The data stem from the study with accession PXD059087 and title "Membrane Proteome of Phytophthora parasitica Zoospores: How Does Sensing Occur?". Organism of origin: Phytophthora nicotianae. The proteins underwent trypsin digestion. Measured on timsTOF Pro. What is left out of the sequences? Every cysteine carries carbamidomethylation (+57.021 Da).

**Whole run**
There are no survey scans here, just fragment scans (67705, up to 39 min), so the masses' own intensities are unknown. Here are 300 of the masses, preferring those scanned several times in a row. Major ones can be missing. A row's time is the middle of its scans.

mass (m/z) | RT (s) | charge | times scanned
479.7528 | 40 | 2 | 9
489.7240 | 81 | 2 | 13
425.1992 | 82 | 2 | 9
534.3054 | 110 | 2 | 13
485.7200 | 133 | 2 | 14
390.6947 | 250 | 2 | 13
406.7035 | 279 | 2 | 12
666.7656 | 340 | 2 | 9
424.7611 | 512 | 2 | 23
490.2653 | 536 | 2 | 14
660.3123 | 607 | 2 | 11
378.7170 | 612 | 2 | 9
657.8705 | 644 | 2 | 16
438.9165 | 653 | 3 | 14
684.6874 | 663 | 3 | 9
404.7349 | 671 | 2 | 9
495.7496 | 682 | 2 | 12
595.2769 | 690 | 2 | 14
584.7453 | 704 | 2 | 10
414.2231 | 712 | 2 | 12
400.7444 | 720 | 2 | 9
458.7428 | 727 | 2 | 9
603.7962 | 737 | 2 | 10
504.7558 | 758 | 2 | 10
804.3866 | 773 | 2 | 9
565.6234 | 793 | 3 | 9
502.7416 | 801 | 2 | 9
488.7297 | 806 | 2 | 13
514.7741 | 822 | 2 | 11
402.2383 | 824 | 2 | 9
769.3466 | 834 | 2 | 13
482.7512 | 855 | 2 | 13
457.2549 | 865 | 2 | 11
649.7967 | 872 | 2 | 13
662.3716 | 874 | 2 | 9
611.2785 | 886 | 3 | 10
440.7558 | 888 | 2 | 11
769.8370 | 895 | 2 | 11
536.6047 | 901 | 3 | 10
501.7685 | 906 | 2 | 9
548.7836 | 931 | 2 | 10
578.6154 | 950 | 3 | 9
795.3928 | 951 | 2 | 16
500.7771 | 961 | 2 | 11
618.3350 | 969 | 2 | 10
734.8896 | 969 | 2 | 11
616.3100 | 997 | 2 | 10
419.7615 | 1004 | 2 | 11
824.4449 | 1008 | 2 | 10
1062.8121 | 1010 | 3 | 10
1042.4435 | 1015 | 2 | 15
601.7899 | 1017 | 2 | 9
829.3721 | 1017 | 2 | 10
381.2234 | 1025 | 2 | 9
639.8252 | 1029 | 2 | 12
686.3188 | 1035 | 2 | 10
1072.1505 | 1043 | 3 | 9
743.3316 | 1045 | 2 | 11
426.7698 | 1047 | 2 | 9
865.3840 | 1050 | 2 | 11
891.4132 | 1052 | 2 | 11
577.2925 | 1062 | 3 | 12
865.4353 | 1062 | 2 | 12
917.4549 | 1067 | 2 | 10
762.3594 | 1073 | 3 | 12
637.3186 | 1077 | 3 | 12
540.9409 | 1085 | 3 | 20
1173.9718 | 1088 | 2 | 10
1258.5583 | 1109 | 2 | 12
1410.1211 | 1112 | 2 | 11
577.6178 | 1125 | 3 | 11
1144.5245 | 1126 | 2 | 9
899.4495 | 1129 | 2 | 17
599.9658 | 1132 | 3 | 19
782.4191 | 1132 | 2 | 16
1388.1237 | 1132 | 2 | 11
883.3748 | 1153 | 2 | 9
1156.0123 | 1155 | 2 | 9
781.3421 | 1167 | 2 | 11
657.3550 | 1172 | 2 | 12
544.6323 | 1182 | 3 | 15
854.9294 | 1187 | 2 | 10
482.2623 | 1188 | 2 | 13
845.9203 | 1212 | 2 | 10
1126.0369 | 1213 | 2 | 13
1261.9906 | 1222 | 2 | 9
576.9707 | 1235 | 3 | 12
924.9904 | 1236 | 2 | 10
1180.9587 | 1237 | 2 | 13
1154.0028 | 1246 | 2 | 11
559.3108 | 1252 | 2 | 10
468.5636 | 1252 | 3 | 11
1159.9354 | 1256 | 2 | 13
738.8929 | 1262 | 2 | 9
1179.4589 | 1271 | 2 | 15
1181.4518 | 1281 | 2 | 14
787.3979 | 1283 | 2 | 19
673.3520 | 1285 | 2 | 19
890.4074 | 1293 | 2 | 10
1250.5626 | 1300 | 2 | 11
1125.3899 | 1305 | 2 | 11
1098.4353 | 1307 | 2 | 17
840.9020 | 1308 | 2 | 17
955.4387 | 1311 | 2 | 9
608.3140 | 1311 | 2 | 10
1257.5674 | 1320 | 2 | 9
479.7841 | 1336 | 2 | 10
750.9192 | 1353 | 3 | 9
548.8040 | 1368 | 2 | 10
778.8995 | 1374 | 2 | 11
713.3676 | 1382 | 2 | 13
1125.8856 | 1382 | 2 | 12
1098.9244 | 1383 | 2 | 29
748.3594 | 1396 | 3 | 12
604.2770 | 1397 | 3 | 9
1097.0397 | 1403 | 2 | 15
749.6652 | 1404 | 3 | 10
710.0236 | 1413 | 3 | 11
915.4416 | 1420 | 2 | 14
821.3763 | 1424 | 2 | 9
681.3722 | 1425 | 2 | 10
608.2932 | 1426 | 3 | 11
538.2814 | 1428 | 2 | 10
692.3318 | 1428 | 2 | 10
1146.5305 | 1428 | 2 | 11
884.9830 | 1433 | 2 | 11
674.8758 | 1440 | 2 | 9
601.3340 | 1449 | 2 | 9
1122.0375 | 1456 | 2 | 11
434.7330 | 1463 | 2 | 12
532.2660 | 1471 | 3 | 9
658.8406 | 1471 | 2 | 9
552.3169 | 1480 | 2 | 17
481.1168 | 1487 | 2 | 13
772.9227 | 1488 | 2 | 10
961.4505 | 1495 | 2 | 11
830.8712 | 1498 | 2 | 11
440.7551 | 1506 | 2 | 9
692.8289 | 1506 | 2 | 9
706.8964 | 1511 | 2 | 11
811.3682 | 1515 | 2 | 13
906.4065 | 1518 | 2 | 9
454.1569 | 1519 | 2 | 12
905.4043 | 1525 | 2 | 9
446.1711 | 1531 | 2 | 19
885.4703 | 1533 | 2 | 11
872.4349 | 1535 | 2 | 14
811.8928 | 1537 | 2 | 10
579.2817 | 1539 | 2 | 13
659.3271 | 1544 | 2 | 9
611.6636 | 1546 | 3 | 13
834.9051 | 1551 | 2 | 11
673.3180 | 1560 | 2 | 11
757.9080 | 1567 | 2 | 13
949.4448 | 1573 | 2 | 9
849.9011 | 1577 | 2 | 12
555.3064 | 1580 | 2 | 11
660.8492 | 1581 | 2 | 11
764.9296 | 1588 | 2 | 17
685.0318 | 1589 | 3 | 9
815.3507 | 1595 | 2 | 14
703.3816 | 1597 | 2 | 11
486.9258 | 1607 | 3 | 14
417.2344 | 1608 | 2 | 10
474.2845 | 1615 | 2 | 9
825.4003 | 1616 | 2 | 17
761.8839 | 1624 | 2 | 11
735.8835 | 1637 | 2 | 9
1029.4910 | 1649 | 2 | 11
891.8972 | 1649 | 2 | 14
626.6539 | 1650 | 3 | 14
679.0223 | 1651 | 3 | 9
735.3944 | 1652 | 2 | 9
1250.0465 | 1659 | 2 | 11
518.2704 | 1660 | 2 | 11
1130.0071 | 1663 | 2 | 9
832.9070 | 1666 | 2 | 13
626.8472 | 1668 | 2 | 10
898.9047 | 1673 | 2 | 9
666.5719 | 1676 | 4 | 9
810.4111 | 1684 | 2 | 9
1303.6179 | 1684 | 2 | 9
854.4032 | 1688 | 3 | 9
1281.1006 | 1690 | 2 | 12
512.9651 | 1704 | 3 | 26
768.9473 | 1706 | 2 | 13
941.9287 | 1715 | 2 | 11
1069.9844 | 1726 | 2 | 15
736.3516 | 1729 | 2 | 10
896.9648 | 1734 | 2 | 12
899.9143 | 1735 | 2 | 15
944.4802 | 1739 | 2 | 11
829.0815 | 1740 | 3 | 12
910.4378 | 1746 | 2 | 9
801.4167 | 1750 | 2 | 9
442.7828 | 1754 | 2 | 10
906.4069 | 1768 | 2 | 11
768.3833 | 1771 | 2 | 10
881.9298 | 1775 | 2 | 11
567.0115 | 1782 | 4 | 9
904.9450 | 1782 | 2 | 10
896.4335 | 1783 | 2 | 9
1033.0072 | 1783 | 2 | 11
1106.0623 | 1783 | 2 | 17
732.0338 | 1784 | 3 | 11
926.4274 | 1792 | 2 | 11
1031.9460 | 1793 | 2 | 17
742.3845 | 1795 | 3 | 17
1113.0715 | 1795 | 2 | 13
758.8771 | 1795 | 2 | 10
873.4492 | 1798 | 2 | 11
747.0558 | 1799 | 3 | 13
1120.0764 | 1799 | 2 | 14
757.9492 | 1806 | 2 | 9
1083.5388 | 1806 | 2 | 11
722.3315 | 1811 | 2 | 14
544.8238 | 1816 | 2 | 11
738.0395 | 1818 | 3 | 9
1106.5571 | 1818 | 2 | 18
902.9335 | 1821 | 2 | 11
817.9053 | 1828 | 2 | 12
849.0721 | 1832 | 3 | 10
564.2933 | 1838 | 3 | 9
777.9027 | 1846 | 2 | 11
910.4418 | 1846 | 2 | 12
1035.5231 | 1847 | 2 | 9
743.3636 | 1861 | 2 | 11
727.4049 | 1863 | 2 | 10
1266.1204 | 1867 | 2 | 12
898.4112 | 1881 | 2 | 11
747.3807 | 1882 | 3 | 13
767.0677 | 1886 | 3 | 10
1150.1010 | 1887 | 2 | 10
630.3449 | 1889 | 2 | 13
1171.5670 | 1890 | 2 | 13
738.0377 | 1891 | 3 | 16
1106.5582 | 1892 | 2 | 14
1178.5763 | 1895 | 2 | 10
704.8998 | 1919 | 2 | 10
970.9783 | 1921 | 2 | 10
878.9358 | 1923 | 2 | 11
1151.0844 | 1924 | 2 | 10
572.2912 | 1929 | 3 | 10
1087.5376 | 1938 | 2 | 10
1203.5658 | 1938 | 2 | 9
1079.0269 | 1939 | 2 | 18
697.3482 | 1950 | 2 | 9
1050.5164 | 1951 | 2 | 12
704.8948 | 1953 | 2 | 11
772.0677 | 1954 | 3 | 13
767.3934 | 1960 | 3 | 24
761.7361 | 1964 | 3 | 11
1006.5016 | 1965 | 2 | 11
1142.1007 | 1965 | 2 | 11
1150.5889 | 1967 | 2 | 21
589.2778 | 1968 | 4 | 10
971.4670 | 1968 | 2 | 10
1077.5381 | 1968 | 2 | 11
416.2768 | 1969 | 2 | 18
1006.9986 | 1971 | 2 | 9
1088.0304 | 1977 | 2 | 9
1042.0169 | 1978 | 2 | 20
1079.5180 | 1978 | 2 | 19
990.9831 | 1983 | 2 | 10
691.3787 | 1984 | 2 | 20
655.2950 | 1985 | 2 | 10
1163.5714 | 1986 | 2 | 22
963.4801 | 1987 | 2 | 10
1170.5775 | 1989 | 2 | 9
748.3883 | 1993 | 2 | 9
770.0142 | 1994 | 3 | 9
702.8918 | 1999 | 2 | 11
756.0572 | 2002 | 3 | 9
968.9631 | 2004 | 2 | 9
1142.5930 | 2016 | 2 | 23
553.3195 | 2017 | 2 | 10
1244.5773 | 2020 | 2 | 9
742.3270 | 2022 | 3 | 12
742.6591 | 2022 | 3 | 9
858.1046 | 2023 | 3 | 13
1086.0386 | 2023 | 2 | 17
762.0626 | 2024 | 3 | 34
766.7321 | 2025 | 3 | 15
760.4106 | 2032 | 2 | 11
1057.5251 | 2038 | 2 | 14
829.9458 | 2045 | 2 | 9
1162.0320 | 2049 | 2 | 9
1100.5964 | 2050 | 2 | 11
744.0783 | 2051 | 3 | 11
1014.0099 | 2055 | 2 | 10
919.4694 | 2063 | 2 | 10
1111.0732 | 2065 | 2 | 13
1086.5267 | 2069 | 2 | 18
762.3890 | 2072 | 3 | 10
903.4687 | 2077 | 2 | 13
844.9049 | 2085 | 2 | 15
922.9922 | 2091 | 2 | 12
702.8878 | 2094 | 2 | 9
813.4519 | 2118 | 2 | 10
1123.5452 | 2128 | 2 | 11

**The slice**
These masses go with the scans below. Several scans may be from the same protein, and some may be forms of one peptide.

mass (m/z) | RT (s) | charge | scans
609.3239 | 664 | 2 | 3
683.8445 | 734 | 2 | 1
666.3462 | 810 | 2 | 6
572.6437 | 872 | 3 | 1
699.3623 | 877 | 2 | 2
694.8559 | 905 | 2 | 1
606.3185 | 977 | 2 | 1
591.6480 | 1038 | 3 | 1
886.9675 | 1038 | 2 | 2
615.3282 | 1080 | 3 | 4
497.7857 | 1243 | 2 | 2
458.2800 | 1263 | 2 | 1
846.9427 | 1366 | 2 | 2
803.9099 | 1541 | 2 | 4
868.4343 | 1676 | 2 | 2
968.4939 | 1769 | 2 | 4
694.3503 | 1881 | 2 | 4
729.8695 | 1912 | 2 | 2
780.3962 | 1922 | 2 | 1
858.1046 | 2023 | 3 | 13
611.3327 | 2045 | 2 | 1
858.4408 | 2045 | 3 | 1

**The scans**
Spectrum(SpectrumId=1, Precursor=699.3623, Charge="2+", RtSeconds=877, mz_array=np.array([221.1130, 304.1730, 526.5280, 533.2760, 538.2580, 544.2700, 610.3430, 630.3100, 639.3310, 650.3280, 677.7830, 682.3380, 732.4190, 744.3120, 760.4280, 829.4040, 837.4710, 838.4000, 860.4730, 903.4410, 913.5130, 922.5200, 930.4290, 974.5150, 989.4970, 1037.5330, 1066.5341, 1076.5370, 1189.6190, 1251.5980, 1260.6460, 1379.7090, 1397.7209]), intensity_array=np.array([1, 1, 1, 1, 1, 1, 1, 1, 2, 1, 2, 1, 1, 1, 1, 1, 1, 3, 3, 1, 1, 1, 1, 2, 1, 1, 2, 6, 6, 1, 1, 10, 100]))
Ions assigned: y7 860.4730, y8 989.4970, y9 1076.5370, y10 1189.6190, y11 1260.6460, b5 538.2580, b8 838.4000, b10 2+ 533.2760, b11 1251.5980, b3-H2O 304.1730
Rank 1: HAISETAQQVWK
Probability: 99%
From: Uncharacterized protein (AM587_10013517, A0A0W8DW19)

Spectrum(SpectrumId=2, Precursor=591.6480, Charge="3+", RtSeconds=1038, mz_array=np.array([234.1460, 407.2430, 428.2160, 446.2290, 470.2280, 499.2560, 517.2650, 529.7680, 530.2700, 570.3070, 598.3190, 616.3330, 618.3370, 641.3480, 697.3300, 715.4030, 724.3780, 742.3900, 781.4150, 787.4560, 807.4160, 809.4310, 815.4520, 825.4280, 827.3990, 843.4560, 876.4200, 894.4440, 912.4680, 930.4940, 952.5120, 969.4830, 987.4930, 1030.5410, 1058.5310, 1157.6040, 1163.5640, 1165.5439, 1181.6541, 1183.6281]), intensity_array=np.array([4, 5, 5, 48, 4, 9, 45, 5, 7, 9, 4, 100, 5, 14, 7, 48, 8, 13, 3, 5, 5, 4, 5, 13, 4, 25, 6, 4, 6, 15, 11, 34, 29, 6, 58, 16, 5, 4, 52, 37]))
Ions assigned: y2 234.1460, y4 446.2290, y5 517.2650, y6 616.3330, y7 715.4030, y9 843.4560, y10 930.4940, b4 407.2430, b5 570.3070, b6 641.3480, b7 742.3900, b10 987.4930, b11 1058.5310, b11 2+ 529.7680, b12 1157.6040, y4-H2O 428.2160, y5-H2O 499.2560, y6-H2O 598.3190, b7-H2O 724.3780, b8-H2O 825.4280, b9-H2O 912.4680, b10-H2O 969.4830, a11 1030.5410
Rank 1: GVIHYATTSGAVVAPDSK
Probability: 99%
From: Uncharacterized protein (AM587_10008044, A0A0W8BV22)

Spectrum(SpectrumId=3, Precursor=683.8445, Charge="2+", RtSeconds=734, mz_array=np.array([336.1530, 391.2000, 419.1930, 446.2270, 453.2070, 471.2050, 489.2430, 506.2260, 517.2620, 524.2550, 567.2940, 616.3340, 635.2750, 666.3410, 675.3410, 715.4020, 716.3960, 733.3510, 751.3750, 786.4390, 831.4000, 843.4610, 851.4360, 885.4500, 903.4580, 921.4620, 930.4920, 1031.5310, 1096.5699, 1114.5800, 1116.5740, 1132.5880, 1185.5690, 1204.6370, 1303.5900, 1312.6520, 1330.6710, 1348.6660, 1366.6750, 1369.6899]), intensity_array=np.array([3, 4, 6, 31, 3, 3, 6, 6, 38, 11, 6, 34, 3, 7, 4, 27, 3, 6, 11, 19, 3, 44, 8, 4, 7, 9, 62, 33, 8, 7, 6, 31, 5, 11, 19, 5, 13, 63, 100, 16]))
Compared with scan 2, the neutral mass is about 406.25 Da lighter. The peaks in common include scan 2's y4, y5, y6, y7, y9 and y10.
Ions assigned: y4 446.2270, y5 517.2620, y6 616.3340, y7 715.4020, y8 786.4390, y9 843.4610, y10 930.4920, y11 1031.5310, y12 1132.5880, b3 336.1530, b8 751.3750, b10 921.4620, y12-H2O 1114.5800, b4-H2O 419.1930, b5-H2O 506.2260, b8-H2O 733.3510, b10-H2O 903.4580, parent-NH3 2+ 675.3410
Rank 1: YATTSGAVVAPDSK
Probability: 99%
From: Uncharacterized protein (AM587_10008044, A0A0W8BV22)

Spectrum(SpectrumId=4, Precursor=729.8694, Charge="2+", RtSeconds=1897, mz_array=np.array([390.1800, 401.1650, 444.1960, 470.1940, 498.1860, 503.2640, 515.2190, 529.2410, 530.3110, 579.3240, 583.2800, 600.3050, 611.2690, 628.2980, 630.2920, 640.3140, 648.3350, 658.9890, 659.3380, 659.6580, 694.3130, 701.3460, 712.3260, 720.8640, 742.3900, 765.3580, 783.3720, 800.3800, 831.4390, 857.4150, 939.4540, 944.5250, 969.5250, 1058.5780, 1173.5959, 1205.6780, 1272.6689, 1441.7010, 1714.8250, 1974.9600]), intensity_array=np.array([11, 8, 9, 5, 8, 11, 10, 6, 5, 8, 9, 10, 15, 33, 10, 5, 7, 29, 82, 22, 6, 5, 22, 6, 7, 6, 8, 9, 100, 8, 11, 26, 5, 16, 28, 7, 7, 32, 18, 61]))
Ions assigned: y3 390.1800, y4 503.2640, y8 831.4390, y9 944.5250, y10 1058.5780, y11 1173.5959, y12 1272.6689, b4 401.1650, b5 515.2190, b6 628.2980, b8 800.3800, b9 857.4150, b5-NH3 498.1860, b6-NH3 611.2690, b7-NH3 712.3260, b10-NH3 939.4540, a6 600.3050, parent-H2O 2+ 720.8640
Rank 1: ADVDNLTAGVIHYA
Probability: 99%
From: Uncharacterized protein (AM587_10008044, A0A0W8BV22)

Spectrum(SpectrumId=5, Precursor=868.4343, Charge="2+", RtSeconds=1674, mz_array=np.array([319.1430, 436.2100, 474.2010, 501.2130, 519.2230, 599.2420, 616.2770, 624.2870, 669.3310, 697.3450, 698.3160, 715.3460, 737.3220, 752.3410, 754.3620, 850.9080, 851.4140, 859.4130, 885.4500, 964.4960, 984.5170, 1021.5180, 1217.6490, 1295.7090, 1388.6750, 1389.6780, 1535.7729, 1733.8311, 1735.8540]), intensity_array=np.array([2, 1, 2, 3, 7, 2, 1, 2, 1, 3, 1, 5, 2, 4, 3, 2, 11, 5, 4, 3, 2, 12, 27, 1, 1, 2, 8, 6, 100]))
Ions assigned: y4 436.2100, y6 624.2870, y7 752.3410, y8 851.4140, y9 964.4960, y10 1021.5180, y12 1217.6490, y15 1535.7729, b5 519.2230, b6 616.2770, b7 715.3460, b9 885.4500, b10 984.5170, b5-H2O 501.2130, b6-NH3 599.2420, b7-NH3 698.3160, b8-H2O 754.3620, parent-H2O 2+ 859.4130, parent 1735.8540, int FGN 319.1430
Rank 1: EAFGNPVGIVQSTSSDK
Probability: 99%
From: Uncharacterized protein (AM587_10008044, A0A0W8BV22)

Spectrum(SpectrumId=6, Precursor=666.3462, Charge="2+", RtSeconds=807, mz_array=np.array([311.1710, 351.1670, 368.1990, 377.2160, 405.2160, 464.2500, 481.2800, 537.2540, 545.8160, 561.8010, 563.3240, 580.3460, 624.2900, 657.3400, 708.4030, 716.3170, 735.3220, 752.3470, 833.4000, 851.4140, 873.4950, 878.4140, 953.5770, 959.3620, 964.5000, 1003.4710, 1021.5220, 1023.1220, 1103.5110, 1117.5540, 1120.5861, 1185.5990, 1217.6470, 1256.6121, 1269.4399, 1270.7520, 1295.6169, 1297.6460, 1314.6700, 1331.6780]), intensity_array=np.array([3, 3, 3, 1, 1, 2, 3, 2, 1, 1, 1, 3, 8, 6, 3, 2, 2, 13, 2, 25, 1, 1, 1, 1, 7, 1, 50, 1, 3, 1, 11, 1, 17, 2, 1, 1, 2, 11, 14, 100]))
Compared with scan 5, the neutral mass is about 404.18 Da lighter. Recurring here: scan 5's y6, y7, y8, y9, y10 and y12. Shifted by that mass: scan 5's b7 to 311.1710 (b3 here), b9 to 481.2800 (b5 here), b10 to 580.3460 (b6 here).
Ions assigned: y5 537.2540, y6 624.2900, y7 752.3470, y8 851.4140, y9 964.5000, y10 1021.5220, y11 1120.5861, y12 1217.6470, b3 311.1710, b4 368.1990, b5 481.2800, b6 580.3460, b7 708.4030, b12 1185.5990, y7-NH3 735.3220, y8-H2O 833.4000, b4-NH3 351.1670, b5-NH3 464.2500, b6-NH3 563.3240, parent-H2O 2+ 657.3400
Rank 1: NPVGIVQSTSSDK
Probability: 99%
From: Uncharacterized protein (AM587_10008044, A0A0W8BV22)

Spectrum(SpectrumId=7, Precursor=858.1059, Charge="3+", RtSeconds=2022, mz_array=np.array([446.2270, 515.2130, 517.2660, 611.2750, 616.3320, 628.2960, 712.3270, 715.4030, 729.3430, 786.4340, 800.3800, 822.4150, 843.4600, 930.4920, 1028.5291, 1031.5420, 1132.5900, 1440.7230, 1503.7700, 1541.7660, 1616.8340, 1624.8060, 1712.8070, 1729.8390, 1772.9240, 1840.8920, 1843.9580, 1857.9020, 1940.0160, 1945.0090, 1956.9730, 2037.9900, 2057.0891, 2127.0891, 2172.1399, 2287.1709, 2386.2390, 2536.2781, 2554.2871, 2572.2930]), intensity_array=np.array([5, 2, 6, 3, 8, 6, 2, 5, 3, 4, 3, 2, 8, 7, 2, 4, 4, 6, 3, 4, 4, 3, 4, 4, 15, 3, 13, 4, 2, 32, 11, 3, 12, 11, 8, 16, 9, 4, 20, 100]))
Against scan 2, the neutral mass is about 799.37 Da heavier. Shared peaks include scan 2's y4, y5, y6, y7, y9 and y10. Shifted by that mass: that scan's b6 to 1440.7230 (b14 here), b7 to 1541.7660 (b15 here), b11 to 1857.9020 (b19 here), b12 to 1956.9730 (b20 here).
Ions assigned: y4 446.2270, y5 517.2660, y6 616.3320, y7 715.4030, y8 786.4340, y9 843.4600, y10 930.4920, y11 1031.5420, y12 1132.5900, y16 1616.8340, y18 1772.9240, y19 1843.9580, y20 1945.0090, y22 2172.1399, y23 2287.1709, y24 2386.2390, b5 515.2130, b6 628.2960, b7 729.3430, b8 800.3800, b14 1440.7230, b15 1541.7660, b17 1729.8390, b19 1857.9020, b20 1956.9730, b21 2+ 1028.5291, b22 2127.0891, b6-NH3 611.2750, b16-H2O 1624.8060, b17-NH3 1712.8070, b19-NH3 1840.8920, parent 2572.2930
Rank 1: ADVDNLTAGVIHYATTSGAVVAPDSK
Probability: 99%
From: Uncharacterized protein (AM587_10008044, A0A0W8BV22)

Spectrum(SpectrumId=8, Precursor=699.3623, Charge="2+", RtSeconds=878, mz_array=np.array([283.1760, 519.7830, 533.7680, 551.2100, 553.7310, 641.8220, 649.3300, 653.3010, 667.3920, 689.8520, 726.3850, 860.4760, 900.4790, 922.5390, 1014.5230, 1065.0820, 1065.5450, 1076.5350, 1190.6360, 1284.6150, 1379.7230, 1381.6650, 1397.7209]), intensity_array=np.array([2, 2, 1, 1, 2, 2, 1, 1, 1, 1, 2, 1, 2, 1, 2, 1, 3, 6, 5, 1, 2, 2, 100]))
Ions assigned: y7 860.4760, y9 1076.5350, b10 1065.5450, parent 1397.7209
Rank 1: HAISETAQQVWK
Probability: 90%
From: Uncharacterized protein (AM587_10013517, A0A0W8DW19)

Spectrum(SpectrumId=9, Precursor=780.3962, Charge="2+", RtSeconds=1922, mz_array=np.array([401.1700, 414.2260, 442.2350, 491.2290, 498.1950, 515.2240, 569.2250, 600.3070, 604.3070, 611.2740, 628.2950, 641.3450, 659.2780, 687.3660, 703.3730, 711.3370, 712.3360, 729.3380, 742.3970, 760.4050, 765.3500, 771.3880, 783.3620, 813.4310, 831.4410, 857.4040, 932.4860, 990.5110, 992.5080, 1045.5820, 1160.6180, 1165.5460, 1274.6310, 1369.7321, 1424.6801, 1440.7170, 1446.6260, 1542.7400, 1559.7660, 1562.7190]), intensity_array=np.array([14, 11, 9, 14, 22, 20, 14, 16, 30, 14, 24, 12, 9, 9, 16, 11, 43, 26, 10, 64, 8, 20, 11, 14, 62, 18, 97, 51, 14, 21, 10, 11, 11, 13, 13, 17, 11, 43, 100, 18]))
Compared with scan 4, the neutral mass is about 101.05 Da heavier. Shared peaks include that scan's b4, b6 and b9. Moved by the same mass: that scan's y3 to 491.2290 (y4 here), y4 to 604.3070 (y5 here), y8 to 932.4860 (y9 here), y9 to 1045.5820 (y10 here), y11 to 1274.6310 (y12 here).
Ions assigned: y4 491.2290, y5 604.3070, y6 703.3730, y7 760.4050, y8 831.4410, y9 932.4860, y10 1045.5820, y12 1274.6310, y13 2+ 687.3660, b4 401.1700, b6 628.2950, b7 729.3380, b9 857.4040, b14 1440.7170, y7-H2O 742.3970, y8-H2O 813.4310, b6-NH3 611.2740, b7-H2O 711.3370, b8-NH3 783.3620, b14-NH3 2+ 712.3360, parent-H2O 2+ 771.3880, int VDNL 442.2350
Rank 1: ADVDNLTAGVIHYAT
Probability: 99%
From: Uncharacterized protein (AM587_10008044, A0A0W8BV22)

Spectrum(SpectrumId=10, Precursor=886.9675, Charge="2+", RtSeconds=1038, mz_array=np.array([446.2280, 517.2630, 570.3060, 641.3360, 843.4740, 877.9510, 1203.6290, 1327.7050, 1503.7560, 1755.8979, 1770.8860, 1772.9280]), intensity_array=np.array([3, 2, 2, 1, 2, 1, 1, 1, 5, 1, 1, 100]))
The same neutral mass as scan 2, at another charge and at about the same time. Recurring here: scan 2's b5, b6, y4 and y5.
Ions assigned: y4 446.2280, y5 517.2630, y13 1203.6290, y15 1503.7560, b5 570.3060, b6 641.3360, b14 1327.7050, parent-H2O 2+ 877.9510, parent 1772.9280
Rank 1: GVIHYATTSGAVVAPDSK
Probability: 90%
From: Uncharacterized protein (AM587_10008044, A0A0W8BV22)

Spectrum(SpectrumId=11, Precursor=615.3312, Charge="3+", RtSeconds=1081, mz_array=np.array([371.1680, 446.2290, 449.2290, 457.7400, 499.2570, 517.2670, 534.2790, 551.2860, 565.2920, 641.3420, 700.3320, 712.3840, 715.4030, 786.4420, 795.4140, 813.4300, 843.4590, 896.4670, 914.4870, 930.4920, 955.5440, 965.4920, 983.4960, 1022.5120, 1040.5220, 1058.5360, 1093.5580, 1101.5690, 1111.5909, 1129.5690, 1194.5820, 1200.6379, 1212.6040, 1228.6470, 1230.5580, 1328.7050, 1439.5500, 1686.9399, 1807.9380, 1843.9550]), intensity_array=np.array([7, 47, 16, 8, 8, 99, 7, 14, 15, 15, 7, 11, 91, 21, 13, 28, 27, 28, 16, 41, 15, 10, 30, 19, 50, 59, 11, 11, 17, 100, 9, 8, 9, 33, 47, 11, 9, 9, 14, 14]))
Relative to scan 2, the neutral mass is about 71.05 Da heavier. The peaks in common include scan 2's y4, y5, y7, y9 and y10. Moved by the same mass: scan 2's b5 to 641.3420 (b6 here), b6 to 712.3840 (b7 here), b7 to 813.4300 (b8 here), b10 to 1058.5360 (b11 here), b11 to 1129.5690 (b12 here).
Ions assigned: y4 446.2290, y5 517.2670, y7 715.4030, y8 786.4420, y9 843.4590, y10 930.4920, b6 641.3420, b7 712.3840, b8 813.4300, b9 914.4870, b9 2+ 457.7400, b11 1058.5360, b12 1129.5690, b12 2+ 565.2920, b13 1228.6470, y5-H2O 499.2570, b8-H2O 795.4140, b9-H2O 896.4670, b10-H2O 983.4960, b11-H2O 1040.5220
Rank 1: AGVIHYATTSGAVVAPDSK
Probability: 99%
From: Uncharacterized protein (AM587_10008044, A0A0W8BV22)

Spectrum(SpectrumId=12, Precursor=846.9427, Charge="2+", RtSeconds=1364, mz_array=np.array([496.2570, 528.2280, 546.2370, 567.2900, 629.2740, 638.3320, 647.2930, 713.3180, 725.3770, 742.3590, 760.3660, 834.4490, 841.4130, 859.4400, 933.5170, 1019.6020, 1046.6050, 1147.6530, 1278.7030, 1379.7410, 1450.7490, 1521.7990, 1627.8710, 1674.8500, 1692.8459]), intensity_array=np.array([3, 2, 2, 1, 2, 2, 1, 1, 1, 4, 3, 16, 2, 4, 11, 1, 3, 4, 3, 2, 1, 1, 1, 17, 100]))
Ions assigned: nothing assigned
Rank 1: no reliable match

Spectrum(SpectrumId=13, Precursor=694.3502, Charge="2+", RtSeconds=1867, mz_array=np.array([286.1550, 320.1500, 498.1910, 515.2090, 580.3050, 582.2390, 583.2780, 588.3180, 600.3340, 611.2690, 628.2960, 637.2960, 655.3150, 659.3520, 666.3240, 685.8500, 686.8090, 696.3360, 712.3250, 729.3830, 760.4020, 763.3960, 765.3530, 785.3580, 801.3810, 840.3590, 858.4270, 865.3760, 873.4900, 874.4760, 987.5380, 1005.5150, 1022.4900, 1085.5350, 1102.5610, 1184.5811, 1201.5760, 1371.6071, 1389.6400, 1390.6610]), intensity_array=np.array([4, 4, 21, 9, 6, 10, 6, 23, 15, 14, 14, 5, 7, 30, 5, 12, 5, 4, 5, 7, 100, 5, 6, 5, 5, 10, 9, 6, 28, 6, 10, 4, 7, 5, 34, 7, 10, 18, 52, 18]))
Relative to scan 4, this peptide measures about 71.04 Da lighter. Shared peaks include scan 4's b5 and b6. Moved by the same mass: that scan's y8 to 760.4020 (y7 here), y9 to 873.4900 (y8 here), y10 to 987.5380 (y9 here), y11 to 1102.5610 (y10 here).
Ions assigned: y5 588.3180, y6 659.3520, y7 760.4020, y8 873.4900, y9 987.5380, y10 1102.5610, b5 515.2090, b6 628.2960, y10-NH3 1085.5350, b5-NH3 498.1910, b6-NH3 611.2690, b7-NH3 712.3250
Rank 1: ADVDNLTAGVIHY
Probability: 99%
From: Uncharacterized protein (AM587_10008044, A0A0W8BV22)

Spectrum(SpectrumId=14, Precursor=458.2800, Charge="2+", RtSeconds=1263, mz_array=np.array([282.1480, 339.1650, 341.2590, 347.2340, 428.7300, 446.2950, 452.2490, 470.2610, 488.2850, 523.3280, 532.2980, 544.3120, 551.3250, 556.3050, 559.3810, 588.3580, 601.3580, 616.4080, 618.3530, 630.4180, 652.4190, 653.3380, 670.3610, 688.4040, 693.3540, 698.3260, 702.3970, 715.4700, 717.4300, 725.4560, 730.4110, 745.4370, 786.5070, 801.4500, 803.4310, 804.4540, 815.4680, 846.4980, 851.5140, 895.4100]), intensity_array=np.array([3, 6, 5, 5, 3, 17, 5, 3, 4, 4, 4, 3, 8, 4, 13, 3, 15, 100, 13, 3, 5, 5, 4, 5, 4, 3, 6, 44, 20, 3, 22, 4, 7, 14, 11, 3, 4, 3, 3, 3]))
Ions assigned: y4 446.2950, y5 559.3810, y6 616.4080, y7 715.4700, y8 786.5070, b5 470.2610, b3-H2O 282.1480, b4-H2O 339.1650, b5-H2O 452.2490
Rank 1: EAVGLVLSK
Probability: 99%
From: histidine kinase (AM587_10017367, A0A0W8CU57)

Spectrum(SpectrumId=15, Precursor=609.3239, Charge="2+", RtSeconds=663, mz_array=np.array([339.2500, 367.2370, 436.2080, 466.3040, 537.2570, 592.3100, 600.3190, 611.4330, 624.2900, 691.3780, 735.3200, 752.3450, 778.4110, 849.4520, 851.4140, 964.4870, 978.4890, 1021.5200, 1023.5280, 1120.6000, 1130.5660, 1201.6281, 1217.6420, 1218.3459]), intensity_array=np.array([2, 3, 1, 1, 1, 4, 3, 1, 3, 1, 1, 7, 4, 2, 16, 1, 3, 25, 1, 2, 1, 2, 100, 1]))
Against scan 6, this peptide measures about 114.04 Da lighter. The peaks in common include that scan's y5, y6, y7, y8, y9, y10 and y11. Shifted by that mass: that scan's b5 to 367.2370 (b4 here), b6 to 466.3040 (b5 here).
Ions assigned: y4 436.2080, y5 537.2570, y6 624.2900, y7 752.3450, y8 851.4140, y9 964.4870, y10 1021.5200, y11 1120.6000, b4 367.2370, b5 466.3040, y7-NH3 735.3200, parent-H2O 2+ 600.3190, parent 1217.6420
Rank 1: PVGIVQSTSSDK
Probability: 99%
From: Uncharacterized protein (AM587_10008044, A0A0W8BV22)

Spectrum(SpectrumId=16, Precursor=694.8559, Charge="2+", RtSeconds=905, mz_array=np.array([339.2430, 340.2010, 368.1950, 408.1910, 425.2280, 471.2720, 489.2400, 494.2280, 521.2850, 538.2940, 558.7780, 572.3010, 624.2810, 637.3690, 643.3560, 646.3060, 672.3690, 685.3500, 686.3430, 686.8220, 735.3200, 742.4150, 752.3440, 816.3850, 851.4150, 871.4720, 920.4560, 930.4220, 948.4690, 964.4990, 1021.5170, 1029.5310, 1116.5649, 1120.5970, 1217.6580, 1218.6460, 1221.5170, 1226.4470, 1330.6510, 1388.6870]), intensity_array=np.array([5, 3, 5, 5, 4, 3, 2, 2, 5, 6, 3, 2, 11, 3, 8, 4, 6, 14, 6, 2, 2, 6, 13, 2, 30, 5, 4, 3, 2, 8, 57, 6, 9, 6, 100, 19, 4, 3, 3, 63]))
Against scan 6, the neutral mass is about 57.02 Da heavier. The peaks in common include scan 6's y6, y7, y8, y9, y10, y11 and y12. Shifted by that mass: scan 6's b3 to 368.1950 (b4 here), b5 to 538.2940 (b6 here), b6 to 637.3690 (b7 here).
Ions assigned: y6 624.2810, y7 752.3440, y8 851.4150, y9 964.4990, y10 1021.5170, y11 1120.5970, y12 1217.6580, b4 368.1950, b6 538.2940, b7 637.3690, y7-NH3 735.3200, b5-NH3 408.1910, a4 340.2010, parent-NH3 2+ 686.3430
Rank 1: GNPVGIVQSTSSDK
Probability: 99%
From: Uncharacterized protein (AM587_10008044, A0A0W8BV22)

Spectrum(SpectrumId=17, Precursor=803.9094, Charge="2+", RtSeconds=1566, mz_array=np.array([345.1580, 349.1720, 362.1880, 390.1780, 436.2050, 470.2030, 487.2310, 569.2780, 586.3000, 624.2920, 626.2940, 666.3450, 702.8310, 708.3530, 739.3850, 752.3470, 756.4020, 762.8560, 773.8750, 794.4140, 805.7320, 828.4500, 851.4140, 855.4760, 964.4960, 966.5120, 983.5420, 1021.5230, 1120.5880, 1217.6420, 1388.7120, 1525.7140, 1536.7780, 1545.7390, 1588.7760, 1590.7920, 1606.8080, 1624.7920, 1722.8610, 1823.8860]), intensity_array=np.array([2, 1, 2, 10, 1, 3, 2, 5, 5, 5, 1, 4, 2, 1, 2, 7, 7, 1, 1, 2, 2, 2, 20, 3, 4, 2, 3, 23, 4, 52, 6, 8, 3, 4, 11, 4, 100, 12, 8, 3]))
Compared with scan 5, this peptide measures about 129.05 Da lighter. The peaks in common include that scan's y4, y6, y7, y8, y9, y10 and y12. Shifted by that mass: that scan's b5 to 390.1780 (b4 here), b6 to 487.2310 (b5 here), b7 to 586.3000 (b6 here), b9 to 756.4020 (b8 here), b10 to 855.4760 (b9 here).
Ions assigned: y3 349.1720, y4 436.2050, y6 624.2920, y7 752.3470, y8 851.4140, y9 964.4960, y10 1021.5230, y11 1120.5880, y12 1217.6420, y13 2+ 666.3450, y14 1388.7120, b4 390.1780, b5 487.2310, b6 586.3000, b8 756.4020, b9 855.4760, b10 983.5420, b5-NH3 470.2030, b6-NH3 569.2780, b7-NH3 626.2940, b8-NH3 739.3850, b10-NH3 966.5120, parent 1606.8080
Rank 1: AFGNPVGIVQSTSSDK
Probability: 99%
From: Uncharacterized protein (AM587_10008044, A0A0W8BV22)

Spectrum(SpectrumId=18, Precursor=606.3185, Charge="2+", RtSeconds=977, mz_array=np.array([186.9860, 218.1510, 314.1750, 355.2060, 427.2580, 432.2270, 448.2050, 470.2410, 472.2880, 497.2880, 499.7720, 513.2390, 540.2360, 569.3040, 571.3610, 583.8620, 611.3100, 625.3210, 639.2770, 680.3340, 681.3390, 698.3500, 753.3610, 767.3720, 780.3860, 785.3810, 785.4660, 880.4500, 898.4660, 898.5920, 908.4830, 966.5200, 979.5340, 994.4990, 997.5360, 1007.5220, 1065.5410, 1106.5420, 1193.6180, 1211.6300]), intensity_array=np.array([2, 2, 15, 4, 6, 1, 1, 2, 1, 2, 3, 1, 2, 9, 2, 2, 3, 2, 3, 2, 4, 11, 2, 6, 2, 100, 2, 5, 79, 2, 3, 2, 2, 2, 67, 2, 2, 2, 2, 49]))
Ions assigned: y2 218.1510, y3 355.2060, y4 470.2410, y5 569.3040, y6 698.3500, y7 785.3810, y8 898.4660, y9 997.5360, b3 314.1750, b4 427.2580, b9 994.4990, b10 1065.5410, y6-H2O 680.3340, y7-H2O 767.3720, y8-H2O 880.4500, y9-H2O 979.5340, b6-H2O 625.3210, parent 1211.6300
Rank 1: DVVLSEVDHAK
Probability: 99%
From: Uncharacterized protein (AM587_10013517, A0A0W8DW19)

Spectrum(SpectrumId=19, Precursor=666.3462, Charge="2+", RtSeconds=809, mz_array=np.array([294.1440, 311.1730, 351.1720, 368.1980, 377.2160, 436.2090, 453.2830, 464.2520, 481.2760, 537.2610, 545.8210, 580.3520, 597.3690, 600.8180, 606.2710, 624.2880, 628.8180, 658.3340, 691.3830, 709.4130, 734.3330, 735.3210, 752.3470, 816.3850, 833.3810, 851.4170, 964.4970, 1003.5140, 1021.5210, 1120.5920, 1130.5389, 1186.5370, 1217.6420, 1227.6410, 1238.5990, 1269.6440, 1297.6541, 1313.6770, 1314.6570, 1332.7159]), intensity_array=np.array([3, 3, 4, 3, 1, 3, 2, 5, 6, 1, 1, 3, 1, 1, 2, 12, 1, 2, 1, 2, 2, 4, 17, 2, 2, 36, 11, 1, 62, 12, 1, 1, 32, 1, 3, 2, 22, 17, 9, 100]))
The same precursor as scan 6 and at about the same time. Shared peaks include that scan's y5, y6, y7, y8, y9, y10, y11 and y12.
Ions assigned: y4 436.2090, y5 537.2610, y6 624.2880, y7 752.3470, y8 851.4170, y9 964.4970, y10 1021.5210, y11 1120.5920, y12 1217.6420, b3 311.1730, b4 368.1980, b5 481.2760, b6 580.3520, y6-H2O 606.2710, y7-H2O 734.3330, y7-NH3 735.3210, y10-H2O 1003.5140, y12-NH3 2+ 600.8180, b3-NH3 294.1440, b4-NH3 351.1720, b5-NH3 464.2520, b7-NH3 691.3830, a5 453.2830
Rank 1: NPVGIVQSTSSDK
Probability: 99%
From: Uncharacterized protein (AM587_10008044, A0A0W8BV22)

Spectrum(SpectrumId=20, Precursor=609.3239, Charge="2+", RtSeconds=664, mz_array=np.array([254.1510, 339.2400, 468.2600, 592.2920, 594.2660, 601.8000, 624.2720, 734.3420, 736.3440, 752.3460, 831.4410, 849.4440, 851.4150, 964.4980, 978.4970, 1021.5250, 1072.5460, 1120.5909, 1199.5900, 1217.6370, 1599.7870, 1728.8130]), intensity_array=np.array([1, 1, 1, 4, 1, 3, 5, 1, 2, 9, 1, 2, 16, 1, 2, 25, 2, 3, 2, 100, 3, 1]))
Same precursor as scan 15 and at about the same time. Shared peaks include scan 15's y7, y8, y9, y10 and y11.
Ions assigned: y7 752.3460, y8 851.4150, y9 964.4980, y10 1021.5250, y11 1120.5909, b3 254.1510, y7-H2O 734.3420, parent 1217.6370
Rank 1: PVGIVQSTSSDK
Probability: 99%
From: Uncharacterized protein (AM587_10008044, A0A0W8BV22)

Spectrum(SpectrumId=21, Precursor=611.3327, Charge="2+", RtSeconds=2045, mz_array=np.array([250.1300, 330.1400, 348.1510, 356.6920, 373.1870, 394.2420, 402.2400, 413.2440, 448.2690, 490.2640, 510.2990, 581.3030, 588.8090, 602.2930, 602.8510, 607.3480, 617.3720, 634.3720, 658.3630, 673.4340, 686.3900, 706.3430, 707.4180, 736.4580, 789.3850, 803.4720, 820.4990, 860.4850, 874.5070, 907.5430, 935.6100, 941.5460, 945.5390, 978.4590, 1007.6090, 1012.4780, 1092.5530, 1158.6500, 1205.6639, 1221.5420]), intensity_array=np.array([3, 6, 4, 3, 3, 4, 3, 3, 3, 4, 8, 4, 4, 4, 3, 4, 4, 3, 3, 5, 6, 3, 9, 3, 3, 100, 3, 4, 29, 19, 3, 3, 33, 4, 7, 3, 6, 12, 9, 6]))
Ions assigned: y5 607.3480, y7 803.4720, y7 2+ 402.2400, y8 874.5070, y9 945.5390, b3 348.1510, y4-H2O 490.2640, b3-H2O 330.1400, int VVDV 413.2440
Rank 1: EFAAPVVDVFK
Probability: 90%
From: Uncharacterized protein (AM587_10013517, A0A0W8DW19)

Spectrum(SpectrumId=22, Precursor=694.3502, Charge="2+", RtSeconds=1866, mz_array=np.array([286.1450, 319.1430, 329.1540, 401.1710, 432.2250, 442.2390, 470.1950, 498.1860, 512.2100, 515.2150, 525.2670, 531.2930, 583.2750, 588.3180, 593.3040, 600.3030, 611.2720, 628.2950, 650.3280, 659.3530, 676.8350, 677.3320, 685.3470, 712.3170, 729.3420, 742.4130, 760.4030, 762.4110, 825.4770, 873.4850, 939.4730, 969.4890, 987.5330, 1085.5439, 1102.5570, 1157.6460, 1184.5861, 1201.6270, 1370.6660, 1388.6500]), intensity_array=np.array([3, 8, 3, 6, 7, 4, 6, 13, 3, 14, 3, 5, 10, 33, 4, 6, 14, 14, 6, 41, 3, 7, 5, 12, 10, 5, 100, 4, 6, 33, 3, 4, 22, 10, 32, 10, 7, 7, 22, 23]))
Same precursor as scan 13 and at about the same time. Recurring here: scan 13's b5, b6, y5, y6, y7, y8, y9 and y10.
Ions assigned: y2 319.1430, y3 432.2250, y4 531.2930, y5 588.3180, y6 659.3530, y7 760.4030, y8 873.4850, y9 987.5330, y10 1102.5570, y11 1201.6270, b3 286.1450, b4 401.1710, b5 515.2150, b6 628.2950, b7 729.3420, y10-NH3 1085.5439, y11-NH3 1184.5861, b5-NH3 498.1860, b6-NH3 611.2720, b7-NH3 712.3170, a6 600.3030, parent-H2O 2+ 685.3470
Rank 1: ADVDNLTAGVIHY
Probability: 99%
From: Uncharacterized protein (AM587_10008044, A0A0W8BV22)

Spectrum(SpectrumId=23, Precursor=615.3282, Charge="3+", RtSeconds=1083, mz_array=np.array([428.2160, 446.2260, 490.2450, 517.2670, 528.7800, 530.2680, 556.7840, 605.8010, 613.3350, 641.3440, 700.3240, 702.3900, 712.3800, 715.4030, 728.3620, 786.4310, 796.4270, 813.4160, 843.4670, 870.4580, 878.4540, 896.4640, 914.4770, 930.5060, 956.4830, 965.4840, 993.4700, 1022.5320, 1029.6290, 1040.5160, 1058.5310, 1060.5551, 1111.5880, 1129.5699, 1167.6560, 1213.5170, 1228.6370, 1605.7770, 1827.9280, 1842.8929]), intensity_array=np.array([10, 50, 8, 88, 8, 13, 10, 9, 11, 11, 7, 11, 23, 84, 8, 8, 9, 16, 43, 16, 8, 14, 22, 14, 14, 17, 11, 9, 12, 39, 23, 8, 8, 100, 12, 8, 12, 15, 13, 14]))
The same precursor as scan 11 and at about the same time. The peaks in common include that scan's b9, b11, b12, b13, y4, y5, y7 and y9.
Ions assigned: y4 446.2260, y5 517.2670, y7 715.4030, y9 843.4670, b6 641.3440, b7 712.3800, b9 914.4770, b11 1058.5310, b12 1129.5699, b13 1228.6370, y4-H2O 428.2160, y18-NH3 2+ 878.4540, b9-H2O 896.4640, b11-H2O 1040.5160
Rank 1: AGVIHYATTSGAVVAPDSK
Probability: 99%
From: Uncharacterized protein (AM587_10008044, A0A0W8BV22)

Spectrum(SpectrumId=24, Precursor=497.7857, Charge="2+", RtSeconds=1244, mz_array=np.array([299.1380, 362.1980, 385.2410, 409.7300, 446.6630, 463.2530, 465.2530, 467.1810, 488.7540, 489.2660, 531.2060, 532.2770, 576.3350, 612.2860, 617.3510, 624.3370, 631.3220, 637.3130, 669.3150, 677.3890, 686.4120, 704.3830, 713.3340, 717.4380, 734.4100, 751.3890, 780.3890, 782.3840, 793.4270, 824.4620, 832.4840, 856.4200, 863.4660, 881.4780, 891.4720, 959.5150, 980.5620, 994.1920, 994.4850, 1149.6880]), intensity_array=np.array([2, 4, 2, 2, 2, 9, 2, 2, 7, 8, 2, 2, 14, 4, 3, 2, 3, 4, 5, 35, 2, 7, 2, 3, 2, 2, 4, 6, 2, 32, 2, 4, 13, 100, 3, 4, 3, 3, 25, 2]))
Ions assigned: y3 362.1980, y4 463.2530, y5 576.3350, y6 677.3890, y7 824.4620, y8 881.4780, y8-H2O 863.4660, parent-NH3 2+ 489.2660
Rank 1: IGFTITSQK
Probability: 99%
From: PH domain-containing protein (AM587_10012602, W2LZK1)

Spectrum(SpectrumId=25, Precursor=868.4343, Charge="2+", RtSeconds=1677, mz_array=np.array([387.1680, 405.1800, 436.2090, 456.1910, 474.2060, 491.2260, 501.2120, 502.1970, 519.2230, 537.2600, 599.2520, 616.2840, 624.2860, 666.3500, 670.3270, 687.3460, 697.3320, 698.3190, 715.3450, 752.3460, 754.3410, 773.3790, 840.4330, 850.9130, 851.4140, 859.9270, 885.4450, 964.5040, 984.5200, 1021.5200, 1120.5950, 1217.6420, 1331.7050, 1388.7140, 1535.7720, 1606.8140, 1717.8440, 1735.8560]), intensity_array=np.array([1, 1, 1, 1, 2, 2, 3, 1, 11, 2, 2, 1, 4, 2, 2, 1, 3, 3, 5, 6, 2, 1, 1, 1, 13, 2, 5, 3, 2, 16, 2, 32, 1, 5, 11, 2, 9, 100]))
Same precursor as scan 5 and at about the same time. Recurring here: that scan's y4, y6, y7, y8, y9, y10, y12 and y15.
Ions assigned: y4 436.2090, y5 537.2600, y6 624.2860, y7 752.3460, y8 851.4140, y9 964.5040, y10 1021.5200, y11 1120.5950, y12 1217.6420, y13 1331.7050, y13 2+ 666.3500, y14 1388.7140, y15 1535.7720, y16 1606.8140, b4 405.1800, b5 519.2230, b6 616.2840, b7 715.3450, b9 885.4450, b10 984.5200, b4-H2O 387.1680, b5-H2O 501.2120, b5-NH3 502.1970, b6-NH3 599.2520, b7-H2O 697.3320, b7-NH3 698.3190, a5 491.2260, a7 687.3460, parent-NH3 2+ 859.9270, parent 1735.8560
Rank 1: EAFGNPVGIVQSTSSDK
Probability: 99%
From: Uncharacterized protein (AM587_10008044, A0A0W8BV22)

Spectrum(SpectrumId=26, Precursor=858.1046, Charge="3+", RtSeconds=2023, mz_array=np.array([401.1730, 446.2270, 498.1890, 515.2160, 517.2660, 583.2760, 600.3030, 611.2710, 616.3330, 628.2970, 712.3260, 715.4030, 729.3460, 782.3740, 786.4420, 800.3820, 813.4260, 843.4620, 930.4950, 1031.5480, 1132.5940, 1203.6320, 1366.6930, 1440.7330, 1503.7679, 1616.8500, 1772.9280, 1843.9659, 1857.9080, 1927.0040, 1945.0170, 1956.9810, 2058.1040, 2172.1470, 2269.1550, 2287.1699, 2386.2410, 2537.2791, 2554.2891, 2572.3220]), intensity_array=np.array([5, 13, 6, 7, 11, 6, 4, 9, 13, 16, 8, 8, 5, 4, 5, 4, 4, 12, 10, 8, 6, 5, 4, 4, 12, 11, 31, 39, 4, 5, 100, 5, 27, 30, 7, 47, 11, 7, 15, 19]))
The same precursor as scan 7 and at about the same time. The peaks in common include that scan's y12, y16, y18, y19, y20, y22, y23 and y24.
Ions assigned: y4 446.2270, y5 517.2660, y6 616.3330, y7 715.4030, y8 786.4420, y9 843.4620, y10 930.4950, y11 1031.5480, y12 1132.5940, y13 1203.6320, y14 1366.6930, y15 1503.7679, y16 1616.8500, y18 1772.9280, y19 1843.9659, y20 1945.0170, y21 2058.1040, y22 2172.1470, y23 2287.1699, y24 2386.2410, b4 401.1730, b5 515.2160, b6 628.2970, b7 729.3460, b8 800.3820, b14 1440.7330, b19 1857.9080, b20 1956.9810, y20-H2O 1927.0040, y23-H2O 2269.1550, b5-NH3 498.1890, b6-NH3 611.2710, b7-NH3 712.3260, b8-H2O 782.3740, a6 600.3030, parent 2572.3220
Rank 1: ADVDNLTAGVIHYATTSGAVVAPDSK
Probability: 99%
From: Uncharacterized protein (AM587_10008044, A0A0W8BV22)

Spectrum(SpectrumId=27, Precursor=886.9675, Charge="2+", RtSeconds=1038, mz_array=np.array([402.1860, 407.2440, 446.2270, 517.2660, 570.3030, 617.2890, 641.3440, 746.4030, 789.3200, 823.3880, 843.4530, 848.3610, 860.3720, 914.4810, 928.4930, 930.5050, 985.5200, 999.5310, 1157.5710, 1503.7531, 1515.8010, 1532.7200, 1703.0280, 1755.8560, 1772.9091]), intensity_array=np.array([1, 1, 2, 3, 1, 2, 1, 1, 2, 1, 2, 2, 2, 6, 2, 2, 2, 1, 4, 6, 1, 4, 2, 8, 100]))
The same precursor as scan 10 and at about the same time. Recurring here: scan 10's b5, b6, y4, y5 and y15.
Ions assigned: y4 446.2270, y5 517.2660, y9 843.4530, y10 930.5050, y15 1503.7531, b4 407.2440, b5 570.3030, b6 641.3440
Rank 1: GVIHYATTSGAVVAPDSK
Probability: 90%
From: Uncharacterized protein (AM587_10008044, A0A0W8BV22)

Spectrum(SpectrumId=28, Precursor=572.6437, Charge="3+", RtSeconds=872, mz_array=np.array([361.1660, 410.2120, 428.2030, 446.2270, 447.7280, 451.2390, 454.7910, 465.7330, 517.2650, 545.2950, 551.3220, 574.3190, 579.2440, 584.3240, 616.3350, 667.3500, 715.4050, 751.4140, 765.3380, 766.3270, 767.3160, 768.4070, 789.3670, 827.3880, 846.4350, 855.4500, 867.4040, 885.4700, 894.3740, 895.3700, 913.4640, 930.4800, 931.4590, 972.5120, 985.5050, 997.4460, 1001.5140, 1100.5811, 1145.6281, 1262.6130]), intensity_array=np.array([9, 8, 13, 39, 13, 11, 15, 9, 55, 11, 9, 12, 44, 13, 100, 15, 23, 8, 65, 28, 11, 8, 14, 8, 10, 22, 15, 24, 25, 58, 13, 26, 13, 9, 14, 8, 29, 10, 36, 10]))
Relative to scan 10, this peptide measures about 57.01 Da lighter. Shared peaks include that scan's y4 and y5. Shifted by that mass: that scan's b6 to 584.3240 (b5 here).
Ions assigned: y4 446.2270, y5 517.2650, y6 616.3350, y7 715.4050, b5 584.3240, b9 930.4800, b10 1001.5140, b11 1100.5811, y10-NH3 913.4640, b7-H2O 768.4070, b8-H2O 855.4500
Rank 1: VIHYATTSGAVVAPDSK
Probability: 90%
From: Uncharacterized protein (AM587_10008044, A0A0W8BV22)

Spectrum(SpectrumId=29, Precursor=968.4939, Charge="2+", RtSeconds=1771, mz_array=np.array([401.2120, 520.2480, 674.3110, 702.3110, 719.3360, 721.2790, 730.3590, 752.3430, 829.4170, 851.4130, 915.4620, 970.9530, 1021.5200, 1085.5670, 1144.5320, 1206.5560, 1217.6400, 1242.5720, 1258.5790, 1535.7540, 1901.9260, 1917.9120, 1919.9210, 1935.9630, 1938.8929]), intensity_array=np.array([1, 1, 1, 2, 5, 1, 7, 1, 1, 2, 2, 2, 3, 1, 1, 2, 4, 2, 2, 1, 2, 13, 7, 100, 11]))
Against scan 5, the neutral mass is about 200.12 Da heavier. Recurring here: scan 5's y7, y8, y10 and y12. Shifted by that mass: that scan's b5 to 719.3360 (b7 here), b7 to 915.4620 (b9 here), b9 to 1085.5670 (b11 here).
Ions assigned: y7 752.3430, y8 851.4130, y10 1021.5200, y12 1217.6400, b7 719.3360, b9 915.4620, b11 1085.5670, b7-NH3 702.3110, parent 1935.9630
Rank 1: VTEAFGNPVGIVQSTSSDK
Probability: 90%
From: Uncharacterized protein (AM587_10008044, A0A0W8BV22)

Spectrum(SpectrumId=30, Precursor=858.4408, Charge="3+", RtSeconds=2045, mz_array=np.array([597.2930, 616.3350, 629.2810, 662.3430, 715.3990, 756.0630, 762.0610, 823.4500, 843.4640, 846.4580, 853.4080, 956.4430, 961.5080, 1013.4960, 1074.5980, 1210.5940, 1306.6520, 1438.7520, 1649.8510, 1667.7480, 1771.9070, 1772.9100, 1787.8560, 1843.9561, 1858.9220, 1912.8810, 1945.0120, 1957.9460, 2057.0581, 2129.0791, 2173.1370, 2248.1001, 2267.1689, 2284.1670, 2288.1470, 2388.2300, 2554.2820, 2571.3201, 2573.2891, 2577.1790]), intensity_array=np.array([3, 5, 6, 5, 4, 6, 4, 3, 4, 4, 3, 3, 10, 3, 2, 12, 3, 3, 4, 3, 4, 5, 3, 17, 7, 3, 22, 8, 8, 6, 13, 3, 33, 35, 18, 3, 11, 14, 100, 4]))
Against scan 7, the neutral mass is about 1.00 Da heavier. Recurring here: that scan's y6, y7, y9, y18, y19 and y20. Moved by the same mass: that scan's b19 to 1858.9220, b20 to 1957.9460, y22 to 2173.1370, y23 to 2288.1470.
Ions assigned: y6 616.3350, y7 715.3990, y9 843.4640, y18 1772.9100, y19 1843.9561, y20 1945.0120, y22 2173.1370, y23 2288.1470, b6 629.2810, b18 1787.8560, b19 1858.9220, b20 1957.9460, b21 2057.0581, parent 2573.2891
Rank 1: ADVDN(deam)LTAGVIHYATTSGAVVAPDSK
Probability: 65%
Competing matches: ADVDNLTAGVIHYATTSGAVVAPDSK at M+1 (10%)
From: Uncharacterized protein (AM587_10008044, A0A0W8BV22), if the peptide is right

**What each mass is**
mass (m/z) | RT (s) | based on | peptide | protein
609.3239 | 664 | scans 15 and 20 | PVGIVQSTSSDK | Uncharacterized protein (A0A0W8BV22)
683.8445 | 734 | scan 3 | YATTSGAVVAPDSK | Uncharacterized protein (A0A0W8BV22)
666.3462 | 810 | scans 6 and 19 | NPVGIVQSTSSDK | Uncharacterized protein (A0A0W8BV22)
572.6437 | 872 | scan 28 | VIHYATTSGAVVAPDSK | Uncharacterized protein (A0A0W8BV22)
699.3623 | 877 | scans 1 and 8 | HAISETAQQVWK | Uncharacterized protein (A0A0W8DW19)
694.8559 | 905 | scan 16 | GNPVGIVQSTSSDK | Uncharacterized protein (A0A0W8BV22)
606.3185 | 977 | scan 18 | DVVLSEVDHAK | Uncharacterized protein (A0A0W8DW19)
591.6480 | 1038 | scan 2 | GVIHYATTSGAVVAPDSK | Uncharacterized protein (A0A0W8BV22)
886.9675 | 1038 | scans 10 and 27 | GVIHYATTSGAVVAPDSK | Uncharacterized protein (A0A0W8BV22)
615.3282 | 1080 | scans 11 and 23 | AGVIHYATTSGAVVAPDSK | Uncharacterized protein (A0A0W8BV22)
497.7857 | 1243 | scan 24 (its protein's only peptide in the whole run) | IGFTITSQK | PH domain-containing protein (W2LZK1) (rests on one peptide)
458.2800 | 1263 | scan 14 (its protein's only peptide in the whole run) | EAVGLVLSK | histidine kinase (A0A0W8CU57) (rests on one peptide)
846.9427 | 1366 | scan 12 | unknown | -
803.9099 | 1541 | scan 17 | AFGNPVGIVQSTSSDK | Uncharacterized protein (A0A0W8BV22)
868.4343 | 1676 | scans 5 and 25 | EAFGNPVGIVQSTSSDK | Uncharacterized protein (A0A0W8BV22)
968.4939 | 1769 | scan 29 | VTEAFGNPVGIVQSTSSDK | Uncharacterized protein (A0A0W8BV22)
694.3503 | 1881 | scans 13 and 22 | ADVDNLTAGVIHY | Uncharacterized protein (A0A0W8BV22)
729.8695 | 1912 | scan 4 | ADVDNLTAGVIHYA | Uncharacterized protein (A0A0W8BV22)
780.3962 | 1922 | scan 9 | ADVDNLTAGVIHYAT | Uncharacterized protein (A0A0W8BV22)
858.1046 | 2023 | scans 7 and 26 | ADVDNLTAGVIHYATTSGAVVAPDSK | Uncharacterized protein (A0A0W8BV22)
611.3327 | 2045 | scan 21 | EFAAPVVDVFK | Uncharacterized protein (A0A0W8DW19)
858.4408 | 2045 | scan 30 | ADVDN(deam)LTAGVIHYATTSGAVVAPDSK (uncertain) | Uncharacterized protein (A0A0W8BV22), if the peptide is right

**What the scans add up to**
- Scans 1, 8, 18 and 21: 3 peptides of Uncharacterized protein (AM587_10013517, A0A0W8DW19). These scans cover residues 41-51, 59-70 and 74-84 of its 203 residues.
- Scans 2, 3, 4, 5, 6, 7, 9, 10, 11, 13, 15, 16, 17, 19, 20, 22, 23, 25, 26, 27, 28 and 29: 14 peptides of Uncharacterized protein (AM587_10008044, A0A0W8BV22). These scans cover residues 512-530 and 539-564 of its 604 residues. Scan 30 may belong here too.